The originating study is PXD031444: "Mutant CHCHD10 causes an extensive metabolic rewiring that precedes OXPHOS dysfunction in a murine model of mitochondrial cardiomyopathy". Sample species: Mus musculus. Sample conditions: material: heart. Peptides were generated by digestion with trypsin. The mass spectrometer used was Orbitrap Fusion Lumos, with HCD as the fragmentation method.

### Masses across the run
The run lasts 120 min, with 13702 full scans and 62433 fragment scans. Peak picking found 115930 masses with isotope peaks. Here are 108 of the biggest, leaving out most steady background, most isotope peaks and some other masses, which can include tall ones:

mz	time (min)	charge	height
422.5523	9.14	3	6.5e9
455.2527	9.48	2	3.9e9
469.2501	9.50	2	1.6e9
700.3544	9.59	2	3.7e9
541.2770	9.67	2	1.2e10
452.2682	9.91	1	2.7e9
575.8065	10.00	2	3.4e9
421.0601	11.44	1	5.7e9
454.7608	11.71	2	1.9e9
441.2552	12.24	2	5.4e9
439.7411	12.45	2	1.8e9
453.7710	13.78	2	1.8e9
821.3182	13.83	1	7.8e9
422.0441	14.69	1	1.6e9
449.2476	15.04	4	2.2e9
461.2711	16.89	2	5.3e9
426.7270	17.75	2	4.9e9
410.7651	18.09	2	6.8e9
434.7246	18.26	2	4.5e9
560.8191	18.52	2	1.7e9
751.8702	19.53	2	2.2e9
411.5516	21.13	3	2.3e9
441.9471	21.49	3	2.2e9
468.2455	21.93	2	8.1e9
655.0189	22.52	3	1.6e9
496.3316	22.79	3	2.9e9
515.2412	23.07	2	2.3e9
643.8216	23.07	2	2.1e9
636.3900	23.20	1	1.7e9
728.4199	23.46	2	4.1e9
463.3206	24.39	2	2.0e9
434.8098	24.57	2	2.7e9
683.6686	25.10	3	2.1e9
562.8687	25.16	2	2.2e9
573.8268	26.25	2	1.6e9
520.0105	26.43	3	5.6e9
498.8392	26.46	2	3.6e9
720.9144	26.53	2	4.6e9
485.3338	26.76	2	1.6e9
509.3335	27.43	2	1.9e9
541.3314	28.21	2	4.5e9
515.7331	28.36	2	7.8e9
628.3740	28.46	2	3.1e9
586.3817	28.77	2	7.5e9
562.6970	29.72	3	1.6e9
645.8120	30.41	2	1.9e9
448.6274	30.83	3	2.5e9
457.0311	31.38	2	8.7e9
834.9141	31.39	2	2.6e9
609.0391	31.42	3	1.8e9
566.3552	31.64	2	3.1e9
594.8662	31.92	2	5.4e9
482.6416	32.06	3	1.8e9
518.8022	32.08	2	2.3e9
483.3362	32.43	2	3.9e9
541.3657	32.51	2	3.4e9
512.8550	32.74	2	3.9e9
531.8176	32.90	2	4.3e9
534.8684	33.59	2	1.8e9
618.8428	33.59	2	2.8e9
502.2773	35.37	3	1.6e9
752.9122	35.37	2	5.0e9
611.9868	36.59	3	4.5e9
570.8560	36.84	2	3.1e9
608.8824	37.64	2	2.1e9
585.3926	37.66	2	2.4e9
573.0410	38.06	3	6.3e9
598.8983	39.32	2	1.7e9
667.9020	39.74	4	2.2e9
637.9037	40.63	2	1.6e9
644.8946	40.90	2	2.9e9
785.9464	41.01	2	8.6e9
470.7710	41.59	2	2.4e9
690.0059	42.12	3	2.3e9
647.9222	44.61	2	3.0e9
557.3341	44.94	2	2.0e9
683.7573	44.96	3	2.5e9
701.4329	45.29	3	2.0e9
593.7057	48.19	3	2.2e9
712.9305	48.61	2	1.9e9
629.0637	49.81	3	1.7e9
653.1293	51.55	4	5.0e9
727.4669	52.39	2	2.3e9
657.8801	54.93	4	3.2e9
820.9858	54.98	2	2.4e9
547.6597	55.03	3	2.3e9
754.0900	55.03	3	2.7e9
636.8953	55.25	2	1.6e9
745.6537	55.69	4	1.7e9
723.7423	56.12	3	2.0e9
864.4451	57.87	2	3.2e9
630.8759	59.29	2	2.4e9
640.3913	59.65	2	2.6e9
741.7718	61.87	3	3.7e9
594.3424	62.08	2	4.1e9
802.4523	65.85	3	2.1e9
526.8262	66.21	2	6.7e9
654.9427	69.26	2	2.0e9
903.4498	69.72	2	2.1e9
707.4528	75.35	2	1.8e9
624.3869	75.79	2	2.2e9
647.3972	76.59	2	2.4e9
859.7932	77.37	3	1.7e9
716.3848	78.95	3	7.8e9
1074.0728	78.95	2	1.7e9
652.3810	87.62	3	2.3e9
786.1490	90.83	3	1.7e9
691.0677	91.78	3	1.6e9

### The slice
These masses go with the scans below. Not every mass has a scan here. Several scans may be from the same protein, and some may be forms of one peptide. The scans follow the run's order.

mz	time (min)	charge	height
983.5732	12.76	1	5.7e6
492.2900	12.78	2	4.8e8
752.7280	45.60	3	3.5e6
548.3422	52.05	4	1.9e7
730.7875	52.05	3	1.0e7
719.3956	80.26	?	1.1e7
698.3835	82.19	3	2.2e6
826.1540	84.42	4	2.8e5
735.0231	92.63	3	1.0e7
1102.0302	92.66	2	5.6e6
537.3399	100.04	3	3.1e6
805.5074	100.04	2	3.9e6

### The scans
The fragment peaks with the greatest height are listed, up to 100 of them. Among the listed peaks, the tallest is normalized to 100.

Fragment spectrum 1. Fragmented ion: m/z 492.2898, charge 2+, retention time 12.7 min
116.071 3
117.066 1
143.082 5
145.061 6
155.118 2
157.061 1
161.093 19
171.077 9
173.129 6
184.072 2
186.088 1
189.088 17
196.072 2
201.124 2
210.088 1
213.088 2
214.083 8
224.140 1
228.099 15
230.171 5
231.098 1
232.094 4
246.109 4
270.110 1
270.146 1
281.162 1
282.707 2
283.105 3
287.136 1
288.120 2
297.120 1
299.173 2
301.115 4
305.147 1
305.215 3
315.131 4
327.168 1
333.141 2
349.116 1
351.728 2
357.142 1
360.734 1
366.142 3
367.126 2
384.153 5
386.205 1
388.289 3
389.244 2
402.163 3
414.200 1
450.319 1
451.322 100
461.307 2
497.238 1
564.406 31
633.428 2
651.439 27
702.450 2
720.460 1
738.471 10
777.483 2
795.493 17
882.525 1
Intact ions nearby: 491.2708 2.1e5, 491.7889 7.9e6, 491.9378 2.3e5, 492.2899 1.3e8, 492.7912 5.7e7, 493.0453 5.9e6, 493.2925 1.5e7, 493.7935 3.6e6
Putative IDs:
- TSGSSIK[TMTpro] | 99%
Source protein: ATP synthase F(1) complex subunit epsilon, mitochondrial (Atp5f1e, P56382)
Assignments:
* 117.066 = int(SG-CO)
* 145.061 = int(SG)
* 161.093 = a(2)
* 171.077 = b(2)-H2O
* 173.129 = int(SI-CO)
* 189.088 = b(2)
* 201.124 = int(SI)
* 214.083 = int(SGS-H2O)
* 228.099 = b(3)-H2O
* 232.094 = int(SGS)
* 246.109 = b(3)
* 305.147 = a(4)
* 305.215 = intact tag
* 315.131 = b(4)-H2O
* 333.141 = b(4)
* 360.734 = y(4)-H2O²⁺
* 389.244 = y(5)-H2O²⁺
* 402.163 = b(5)-H2O
* 451.322 = y(1)
* 564.406 = y(2)
* 633.428 = y(3)-H2O
* 651.439 = y(3)
* 720.460 = y(4)-H2O
* 738.471 = y(4)
* 777.483 = y(5)-H2O
* 795.493 = y(5)
* 882.525 = y(6)

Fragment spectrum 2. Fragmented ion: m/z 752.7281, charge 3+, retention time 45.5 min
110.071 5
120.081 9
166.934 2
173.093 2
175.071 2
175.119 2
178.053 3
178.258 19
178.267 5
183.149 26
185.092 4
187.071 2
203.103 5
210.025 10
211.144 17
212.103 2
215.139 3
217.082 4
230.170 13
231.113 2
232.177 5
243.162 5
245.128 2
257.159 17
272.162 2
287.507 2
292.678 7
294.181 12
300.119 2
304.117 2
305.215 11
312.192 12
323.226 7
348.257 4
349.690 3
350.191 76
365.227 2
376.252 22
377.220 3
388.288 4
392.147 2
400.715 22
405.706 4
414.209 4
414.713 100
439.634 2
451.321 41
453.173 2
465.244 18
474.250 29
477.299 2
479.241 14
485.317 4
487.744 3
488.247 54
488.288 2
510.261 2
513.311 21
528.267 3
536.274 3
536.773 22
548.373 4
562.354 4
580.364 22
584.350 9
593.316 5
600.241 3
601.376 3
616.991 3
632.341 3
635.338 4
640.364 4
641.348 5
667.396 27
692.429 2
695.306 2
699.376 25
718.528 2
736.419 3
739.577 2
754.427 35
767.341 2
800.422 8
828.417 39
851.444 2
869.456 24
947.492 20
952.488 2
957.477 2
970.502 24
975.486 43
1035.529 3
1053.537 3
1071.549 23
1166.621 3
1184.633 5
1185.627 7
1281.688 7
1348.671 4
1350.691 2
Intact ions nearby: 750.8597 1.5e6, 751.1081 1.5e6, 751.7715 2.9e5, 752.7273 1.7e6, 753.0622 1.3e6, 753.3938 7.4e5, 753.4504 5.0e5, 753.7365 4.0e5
Putative IDs:
- [TMTpro]-AHADEFPLTTDSSEK[TMTpro] | 99%
Source protein: Metalloreductase STEAP4 (Steap4, Q923B6)
Assignments:
* 110.071 = imm(H)
* 120.081 = imm(F)
* 175.071 = int(SS)
* 183.149 = int(PL-CO)
* 185.092 = int(TT-H2O)
* 187.071 = int(AD)
* 203.103 = int(TT)
* 211.144 = int(PL)
* 215.139 = int(LT)
* 217.082 = int(TD)
* 245.128 = int(FP)
* 257.159 = b(2)²⁺
* 292.678 = b(3)²⁺
* 294.181 = int(PLT-H2O)
* 304.117 = int(TDS)
* 305.215 = intact tag
* 312.192 = int(PLT)
* 348.257 = a(1)
* 350.191 = b(4)²⁺
* 376.252 = b(1)
* 392.147 = int(DEF)
* 405.706 = b(5)-H2O²⁺
* 414.713 = b(5)²⁺
* 451.321 = y(1)
* 453.173 = int(HADE)
* 479.241 = b(6)-H2O²⁺
* 485.317 = a(2)
* 488.247 = b(6)²⁺
* 513.311 = b(2)
* 528.267 = int(PLTTD)
* 536.274 = y(7)²⁺
* 536.773 = b(7)²⁺
* 562.354 = y(2)-H2O
* 580.364 = y(2)
* 584.350 = b(3)
* 593.316 = b(8)²⁺
* 632.341 = y(9)-H2O²⁺
* 641.348 = y(9)²⁺
* 667.396 = y(3)
* 699.376 = b(4)
* 736.419 = y(4)-H2O
* 754.427 = y(4)
* 800.422 = a(5)
* 828.417 = b(5)
* 851.444 = y(5)-H2O
* 869.456 = y(5)
* 947.492 = a(6)
* 952.488 = y(6)-H2O
* 957.477 = b(6)-H2O
* 970.502 = y(6)
* 975.486 = b(6)
* 1053.537 = y(7)-H2O
* 1071.549 = y(7)
* 1166.621 = y(8)-H2O
* 1184.633 = y(8)
* 1185.627 = b(8)
* 1281.688 = y(9)

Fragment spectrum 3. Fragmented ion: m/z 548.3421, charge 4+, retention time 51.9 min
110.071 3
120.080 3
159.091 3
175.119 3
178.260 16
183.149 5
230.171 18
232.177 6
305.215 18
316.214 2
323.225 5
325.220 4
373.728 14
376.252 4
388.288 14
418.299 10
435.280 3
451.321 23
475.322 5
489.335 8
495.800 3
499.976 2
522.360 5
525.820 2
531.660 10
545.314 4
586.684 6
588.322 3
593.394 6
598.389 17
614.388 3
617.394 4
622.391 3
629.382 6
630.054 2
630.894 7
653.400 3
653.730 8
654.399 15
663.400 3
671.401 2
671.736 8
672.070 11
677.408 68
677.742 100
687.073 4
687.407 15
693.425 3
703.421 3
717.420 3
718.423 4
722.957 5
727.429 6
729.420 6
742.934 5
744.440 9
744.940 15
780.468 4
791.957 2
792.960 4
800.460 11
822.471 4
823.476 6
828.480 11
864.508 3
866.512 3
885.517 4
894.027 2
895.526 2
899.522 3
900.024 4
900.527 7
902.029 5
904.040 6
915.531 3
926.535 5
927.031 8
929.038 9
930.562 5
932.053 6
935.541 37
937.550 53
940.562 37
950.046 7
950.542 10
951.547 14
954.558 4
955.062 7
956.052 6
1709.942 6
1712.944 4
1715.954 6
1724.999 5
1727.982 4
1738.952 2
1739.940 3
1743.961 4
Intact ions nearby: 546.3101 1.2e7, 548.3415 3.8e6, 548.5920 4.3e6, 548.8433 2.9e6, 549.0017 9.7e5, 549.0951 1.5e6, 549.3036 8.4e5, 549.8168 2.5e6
Putative IDs:
- [TMTpro]-AVRDALK[TMTpro]TEFK[TMTpro] | 99%
Source protein: ATP synthase F(1) complex subunit epsilon, mitochondrial (Atp5f1e, P56382)
Assignments:
* 120.080 = imm(F)
* 305.215 = intact tag
* 316.214 = b(3)²⁺
* 373.728 = b(4)²⁺
* 376.252 = b(1)
* 451.321 = y(1)
* 475.322 = b(2)
* 531.660 = b(9)³⁺
* 598.389 = y(2)
* 630.894 = y(5)²⁺
* 722.957 = y(7)²⁺
* 727.429 = y(3)
* 729.420 = b(4)-NH3
* 780.468 = y(8)²⁺
* 800.460 = b(5)-NH3
* 828.480 = y(4)
* 930.562 = b(6)

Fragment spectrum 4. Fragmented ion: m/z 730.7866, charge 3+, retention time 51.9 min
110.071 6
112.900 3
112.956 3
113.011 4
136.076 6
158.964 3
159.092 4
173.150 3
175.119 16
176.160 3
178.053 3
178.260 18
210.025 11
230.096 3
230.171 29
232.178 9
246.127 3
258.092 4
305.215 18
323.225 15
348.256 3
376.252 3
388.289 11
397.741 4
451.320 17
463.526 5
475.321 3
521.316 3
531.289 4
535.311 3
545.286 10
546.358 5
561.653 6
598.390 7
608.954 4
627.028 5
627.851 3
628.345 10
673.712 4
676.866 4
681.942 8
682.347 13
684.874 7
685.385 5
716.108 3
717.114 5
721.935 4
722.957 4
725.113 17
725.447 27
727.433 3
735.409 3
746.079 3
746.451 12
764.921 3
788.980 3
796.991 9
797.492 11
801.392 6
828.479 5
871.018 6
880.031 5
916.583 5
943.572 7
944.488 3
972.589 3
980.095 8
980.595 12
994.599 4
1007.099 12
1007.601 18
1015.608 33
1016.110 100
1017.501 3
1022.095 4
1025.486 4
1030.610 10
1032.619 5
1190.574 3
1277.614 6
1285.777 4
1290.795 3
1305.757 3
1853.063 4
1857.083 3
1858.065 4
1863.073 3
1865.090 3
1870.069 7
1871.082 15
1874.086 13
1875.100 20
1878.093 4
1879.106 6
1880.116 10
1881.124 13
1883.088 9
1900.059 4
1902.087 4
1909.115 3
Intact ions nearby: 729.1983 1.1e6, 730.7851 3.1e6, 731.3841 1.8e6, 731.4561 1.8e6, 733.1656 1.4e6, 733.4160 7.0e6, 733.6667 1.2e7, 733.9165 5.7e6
Same neutral mass as scan 3, in a different charge state and at about the same time. Recurring here: that scan's b(1), b(2), y(1), y(2), y(3), y(4) and y(7)²⁺.
Putative IDs:
- [TMTpro]-AVRDALK[TMTpro]TEFK[TMTpro] | 90%
Source protein: ATP synthase F(1) complex subunit epsilon, mitochondrial (Atp5f1e, P56382)
Assignments:
* 305.215 = intact tag
* 348.256 = a(1)
* 376.252 = b(1)
* 451.320 = y(1)
* 475.321 = b(2)
* 598.390 = y(2)
* 681.942 = b(7)²⁺
* 722.957 = y(7)²⁺
* 725.113 = precursor-NH3³⁺
* 725.447 = precursor-NH3³⁺ M+1
* 727.433 = y(3)
* 746.451 = b(4)
* 796.991 = b(9)²⁺
* 797.492 = b(9)²⁺ M+1
* 828.479 = y(4)

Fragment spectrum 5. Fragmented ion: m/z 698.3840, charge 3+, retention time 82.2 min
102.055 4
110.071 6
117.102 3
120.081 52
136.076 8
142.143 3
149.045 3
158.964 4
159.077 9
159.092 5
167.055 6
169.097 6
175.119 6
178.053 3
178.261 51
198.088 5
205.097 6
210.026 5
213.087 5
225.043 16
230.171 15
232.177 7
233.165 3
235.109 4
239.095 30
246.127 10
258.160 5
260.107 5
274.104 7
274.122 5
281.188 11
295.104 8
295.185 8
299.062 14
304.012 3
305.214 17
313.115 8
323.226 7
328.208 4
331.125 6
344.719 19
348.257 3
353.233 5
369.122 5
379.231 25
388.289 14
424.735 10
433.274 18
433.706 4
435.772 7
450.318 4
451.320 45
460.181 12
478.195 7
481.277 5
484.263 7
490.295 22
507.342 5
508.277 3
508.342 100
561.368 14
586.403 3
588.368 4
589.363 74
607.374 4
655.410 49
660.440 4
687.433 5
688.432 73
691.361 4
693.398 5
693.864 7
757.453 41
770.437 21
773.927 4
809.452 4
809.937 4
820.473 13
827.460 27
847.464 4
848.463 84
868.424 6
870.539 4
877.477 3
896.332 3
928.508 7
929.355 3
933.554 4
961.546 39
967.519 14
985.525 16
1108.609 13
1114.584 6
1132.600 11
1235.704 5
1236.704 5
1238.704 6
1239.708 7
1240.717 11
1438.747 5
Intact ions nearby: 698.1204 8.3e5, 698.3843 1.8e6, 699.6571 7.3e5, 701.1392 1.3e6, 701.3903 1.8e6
Putative IDs:
- [TMTpro]-QGVVC[Carbamidomethyl]IFGTGDFGK[TMTpro] | 99%
Source protein: Metalloreductase STEAP4 (Steap4, Q923B6)
Assignments:
* 120.081 = imm(F)
* 159.077 = int(GT)
* 205.097 = int(FG)
* 246.127 = int(C[Carbamidomethyl]I-CO)
* 260.107 = int(VC[Carbamidomethyl])
* 274.104 = int(TGD)
* 274.122 = int(C[Carbamidomethyl]I)
* 305.214 = intact tag
* 328.208 = y(3)²⁺
* 331.125 = int(GTGD)
* 433.274 = b(1)
* 451.320 = y(1)
* 484.263 = y(7)-H2O²⁺
* 490.295 = b(2)
* 508.342 = y(2)
* 561.368 = a(3)
* 589.363 = b(3)
* 655.410 = y(3)
* 660.440 = a(4)
* 688.432 = b(4)
* 770.437 = y(4)
* 809.452 = y(5)-H2O
* 820.473 = a(5)
* 827.460 = y(5)
* 848.463 = b(5)
* 928.508 = y(6)
* 933.554 = a(6)
* 961.546 = b(6)
* 967.519 = y(7)-H2O
* 985.525 = y(7)
* 1108.609 = b(7)
* 1114.584 = y(8)-H2O
* 1132.600 = y(8)

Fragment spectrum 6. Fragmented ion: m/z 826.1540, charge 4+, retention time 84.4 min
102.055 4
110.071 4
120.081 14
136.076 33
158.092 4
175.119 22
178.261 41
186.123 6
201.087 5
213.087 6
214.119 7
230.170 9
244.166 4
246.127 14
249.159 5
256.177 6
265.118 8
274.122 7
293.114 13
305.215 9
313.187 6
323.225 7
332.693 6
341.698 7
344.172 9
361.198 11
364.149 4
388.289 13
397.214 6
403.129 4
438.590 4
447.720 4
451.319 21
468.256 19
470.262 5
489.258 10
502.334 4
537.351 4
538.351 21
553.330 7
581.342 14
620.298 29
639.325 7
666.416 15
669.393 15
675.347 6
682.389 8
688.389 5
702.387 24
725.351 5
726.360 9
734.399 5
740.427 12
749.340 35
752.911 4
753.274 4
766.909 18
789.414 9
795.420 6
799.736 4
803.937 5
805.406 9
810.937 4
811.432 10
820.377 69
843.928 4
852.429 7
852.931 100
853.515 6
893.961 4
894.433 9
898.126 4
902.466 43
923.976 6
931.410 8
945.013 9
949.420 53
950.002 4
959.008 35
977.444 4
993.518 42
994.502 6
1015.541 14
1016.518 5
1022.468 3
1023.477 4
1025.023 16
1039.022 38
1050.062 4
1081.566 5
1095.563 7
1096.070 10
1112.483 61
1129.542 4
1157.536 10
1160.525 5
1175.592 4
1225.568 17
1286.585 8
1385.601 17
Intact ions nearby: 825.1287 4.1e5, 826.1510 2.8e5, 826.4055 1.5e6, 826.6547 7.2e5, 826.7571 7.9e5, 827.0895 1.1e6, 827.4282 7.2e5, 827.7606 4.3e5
Putative IDs:
- RVPDITEC[Carbamidomethyl]K[TMTpro]EGDVLC[Carbamidomethyl]IYEAEMQWR | 99%
Source protein: NADH dehydrogenase [ubiquinone] 1 beta subcomplex subunit 10 (Ndufb10, Q9DCS9)
Assignments:
* 102.055 = imm(E)
* 120.081 = b(2)-NH3²⁺
* 136.076 = imm(Y)
* 158.092 = y(1)-NH3
* 175.119 = y(1)
* 201.087 = int(EA)
* 213.087 = int(PD)
* 246.127 = int(LC[Carbamidomethyl]-CO)
* 256.177 = b(2)
* 265.118 = int(YE-CO)
* 274.122 = int(LC[Carbamidomethyl])
* 293.114 = int(YE)
* 305.215 = intact tag
* 332.693 = b(6)-H2O²⁺
* 341.698 = b(6)²⁺
* 344.172 = y(2)-NH3
* 361.198 = y(2)
* 364.149 = int(YEA)
* 397.214 = b(7)-H2O²⁺
* 468.256 = b(4)
* 489.258 = y(3)
* 581.342 = b(5)
* 620.298 = y(4)
* 682.389 = b(6)
* 702.387 = b(9)²⁺
* 734.399 = int(K[TMTpro]EGD)
* 749.340 = y(5)
* 766.909 = b(10)²⁺
* 795.420 = b(11)²⁺
* 811.432 = b(7)
* 820.377 = y(6)
* 843.928 = b(12)-H2O²⁺
* 852.931 = b(12)²⁺
* 893.961 = b(13)-NH3²⁺
* 902.466 = b(13)²⁺
* 931.410 = y(7)-H2O
* 949.420 = y(7)
* 950.002 = b(14)-H2O²⁺
* 959.008 = b(14)²⁺
* 1039.022 = b(15)²⁺
* 1095.563 = b(16)²⁺
* 1096.070 = b(16)²⁺ M+1
* 1112.483 = y(8)
* 1225.568 = y(9)
* 1385.601 = y(10)

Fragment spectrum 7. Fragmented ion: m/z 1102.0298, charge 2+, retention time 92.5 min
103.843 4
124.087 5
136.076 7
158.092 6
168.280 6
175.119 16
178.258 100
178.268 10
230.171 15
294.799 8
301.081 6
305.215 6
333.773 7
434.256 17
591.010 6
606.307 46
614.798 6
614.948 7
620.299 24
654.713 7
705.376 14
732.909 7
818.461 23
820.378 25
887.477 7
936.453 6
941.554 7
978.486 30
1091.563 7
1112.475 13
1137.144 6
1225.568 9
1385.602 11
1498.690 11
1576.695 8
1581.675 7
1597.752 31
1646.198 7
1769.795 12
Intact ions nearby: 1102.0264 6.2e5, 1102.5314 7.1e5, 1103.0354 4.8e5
Compared with scan 6, this peptide measures about 1098.54 Da lighter. Recurring here: scan 6's y(1), y(4), y(6), y(8), y(9) and y(10).
Putative IDs:
- [TMTpro]-EGDVLC[Carbamidomethyl]IYEAEMQWR | 99%
Source protein: NADH dehydrogenase [ubiquinone] 1 beta subcomplex subunit 10 (Ndufb10, Q9DCS9)
Assignments:
* 136.076 = imm(Y)
* 158.092 = y(1)-NH3
* 175.119 = y(1)
* 305.215 = intact tag
* 434.256 = b(1)
* 606.307 = b(3)
* 620.299 = y(4)
* 705.376 = b(4)
* 818.461 = b(5)
* 820.378 = y(6)
* 978.486 = b(6)
* 1091.563 = b(7)
* 1112.475 = y(8)
* 1225.568 = y(9)
* 1385.602 = y(10)
* 1498.690 = y(11)
* 1597.752 = y(12)
* 1769.795 = y(14)

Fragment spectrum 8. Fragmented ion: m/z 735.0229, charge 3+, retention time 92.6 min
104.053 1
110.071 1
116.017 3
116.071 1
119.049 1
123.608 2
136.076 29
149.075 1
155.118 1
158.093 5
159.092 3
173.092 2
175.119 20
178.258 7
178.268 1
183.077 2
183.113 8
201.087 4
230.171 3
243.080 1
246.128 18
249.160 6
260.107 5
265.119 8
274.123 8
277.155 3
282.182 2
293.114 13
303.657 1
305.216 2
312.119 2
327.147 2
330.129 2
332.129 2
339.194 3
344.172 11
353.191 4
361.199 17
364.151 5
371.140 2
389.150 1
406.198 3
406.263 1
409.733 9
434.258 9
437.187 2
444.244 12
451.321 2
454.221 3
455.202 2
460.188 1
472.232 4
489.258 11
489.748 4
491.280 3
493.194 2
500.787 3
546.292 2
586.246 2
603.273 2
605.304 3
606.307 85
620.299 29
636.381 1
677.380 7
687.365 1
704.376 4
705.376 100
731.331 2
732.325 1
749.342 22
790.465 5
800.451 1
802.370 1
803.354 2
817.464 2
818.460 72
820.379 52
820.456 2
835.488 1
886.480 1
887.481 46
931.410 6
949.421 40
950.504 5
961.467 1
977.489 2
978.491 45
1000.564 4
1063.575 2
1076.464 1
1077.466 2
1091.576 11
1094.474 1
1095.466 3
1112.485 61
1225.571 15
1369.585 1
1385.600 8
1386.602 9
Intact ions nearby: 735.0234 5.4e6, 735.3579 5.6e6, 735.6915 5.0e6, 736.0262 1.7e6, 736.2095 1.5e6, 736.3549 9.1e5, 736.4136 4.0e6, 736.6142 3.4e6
The same neutral mass as scan 7, in a different charge state and at about the same time. The peaks in common include scan 7's b(6), b(7), y(1), y(4), y(6), y(8), y(9) and y(10).
Putative IDs:
- [TMTpro]-EGDVLC[Carbamidomethyl]IYEAEMQWR | 99%
Source protein: NADH dehydrogenase [ubiquinone] 1 beta subcomplex subunit 10 (Ndufb10, Q9DCS9)
Assignments:
* 104.053 = imm(M)
* 136.076 = imm(Y)
* 158.093 = y(1)-NH3
* 159.092 = imm(W)
* 173.092 = int(EA-CO)
* 175.119 = y(1)
* 183.077 = int(EA-H2O)
* 201.087 = int(EA)
* 246.128 = int(LC[Carbamidomethyl]-CO)
* 249.160 = int(IY-CO)
* 260.107 = int(MQ)
* 265.119 = int(YE-CO)
* 274.123 = int(LC[Carbamidomethyl])
* 277.155 = int(IY)
* 293.114 = int(YE)
* 305.216 = intact tag
* 312.119 = int(EAE-H2O)
* 330.129 = int(EAE)
* 332.129 = int(AEM)
* 344.172 = y(2)-NH3
* 361.199 = y(2)
* 364.151 = int(YEA)
* 371.140 = int(EMQ-H2O)
* 389.150 = int(EMQ)
* 406.198 = int(IYE)
* 406.263 = a(1)
* 434.258 = b(1)
* 437.187 = int(C[Carbamidomethyl]IY)
* 460.188 = int(AEMQ)
* 472.232 = y(3)-NH3
* 489.258 = y(3)
* 491.280 = b(2)
* 493.194 = int(YEAE)
* 603.273 = y(4)-NH3
* 606.307 = b(3)
* 620.299 = y(4)
* 677.380 = a(4)
* 687.365 = b(4)-H2O
* 705.376 = b(4)
* 731.331 = y(5)-H2O
* 749.342 = y(5)
* 790.465 = a(5)
* 800.451 = b(5)-H2O
* 802.370 = y(6)-H2O
* 803.354 = y(6)-NH3
* 818.460 = b(5)
* 820.379 = y(6)
* 931.410 = y(7)-H2O
* 949.421 = y(7)
* 978.491 = b(6)
* 1063.575 = a(7)
* 1091.576 = b(7)
* 1094.474 = y(8)-H2O
* 1095.466 = y(8)-NH3
* 1112.485 = y(8)
* 1225.571 = y(9)
* 1385.600 = y(10)
* 1386.602 = y(10) M+1

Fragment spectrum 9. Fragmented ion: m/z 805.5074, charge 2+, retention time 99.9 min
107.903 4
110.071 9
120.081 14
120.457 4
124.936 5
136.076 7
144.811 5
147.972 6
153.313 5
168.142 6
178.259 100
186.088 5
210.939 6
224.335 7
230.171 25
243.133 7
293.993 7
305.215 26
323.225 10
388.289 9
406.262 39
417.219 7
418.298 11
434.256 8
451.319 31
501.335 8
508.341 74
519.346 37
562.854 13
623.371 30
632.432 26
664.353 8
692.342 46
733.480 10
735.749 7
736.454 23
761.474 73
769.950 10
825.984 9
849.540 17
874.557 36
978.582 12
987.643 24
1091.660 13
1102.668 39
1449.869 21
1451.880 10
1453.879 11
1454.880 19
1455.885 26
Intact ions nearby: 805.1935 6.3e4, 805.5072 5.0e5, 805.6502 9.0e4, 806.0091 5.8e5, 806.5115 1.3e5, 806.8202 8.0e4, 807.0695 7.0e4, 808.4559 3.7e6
Putative IDs:
- [TMTpro]-TLLEILDGK[TMTpro] | 99%
Source protein: Homer protein homolog 1 (Homer1, Q9Z2Y3)
Assignments:
* 243.133 = int(LE)
* 305.215 = intact tag
* 406.262 = b(1)
* 451.319 = y(1)
* 501.335 = b(2)-H2O
* 508.341 = y(2)
* 519.346 = b(2)
* 623.371 = y(3)
* 632.432 = b(3)
* 733.480 = a(4)
* 736.454 = y(4)
* 761.474 = b(4)
* 849.540 = y(5)
* 874.557 = b(5)
* 978.582 = y(6)
* 987.643 = b(6)
* 1091.660 = y(7)
* 1102.668 = b(7)

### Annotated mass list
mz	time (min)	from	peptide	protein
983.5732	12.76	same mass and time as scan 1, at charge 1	TSGSSIK[TMTpro]	Atp5f1e
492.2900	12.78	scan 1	TSGSSIK[TMTpro]	Atp5f1e
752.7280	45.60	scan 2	[TMTpro]-AHADEFPLTTDSSEK[TMTpro]	Steap4
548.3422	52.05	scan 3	[TMTpro]-AVRDALK[TMTpro]TEFK[TMTpro]	Atp5f1e
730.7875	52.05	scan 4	[TMTpro]-AVRDALK[TMTpro]TEFK[TMTpro]	Atp5f1e
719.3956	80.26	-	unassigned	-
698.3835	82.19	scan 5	[TMTpro]-QGVVC[Carbamidomethyl]IFGTGDFGK[TMTpro]	Steap4
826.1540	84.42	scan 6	RVPDITEC[Carbamidomethyl]K[TMTpro]EGDVLC[Carbamidomethyl]IYEAEMQWR	Ndufb10
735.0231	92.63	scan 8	[TMTpro]-EGDVLC[Carbamidomethyl]IYEAEMQWR	Ndufb10
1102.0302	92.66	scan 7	[TMTpro]-EGDVLC[Carbamidomethyl]IYEAEMQWR	Ndufb10
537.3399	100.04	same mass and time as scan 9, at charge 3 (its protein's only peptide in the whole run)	[TMTpro]-TLLEILDGK[TMTpro]	Homer1 (rests on one peptide)
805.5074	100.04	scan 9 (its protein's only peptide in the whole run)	[TMTpro]-TLLEILDGK[TMTpro]	Homer1 (rests on one peptide)

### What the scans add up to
- Scans 1, 3 and 4: 2 peptides of ATP synthase F(1) complex subunit epsilon, mitochondrial (Atp5f1e, P56382). These scans cover residues 22-32 and 38-44 of its 52 residues.
- Scans 2 and 5: 2 peptides of Metalloreductase STEAP4 (Steap4, Q923B6). These scans cover residues 4-32 of its 470 residues.
- Scans 6, 7 and 8: 2 peptides of NADH dehydrogenase [ubiquinone] 1 beta subcomplex subunit 10 (Ndufb10, Q9DCS9). These scans cover residues 70-93 of its 176 residues.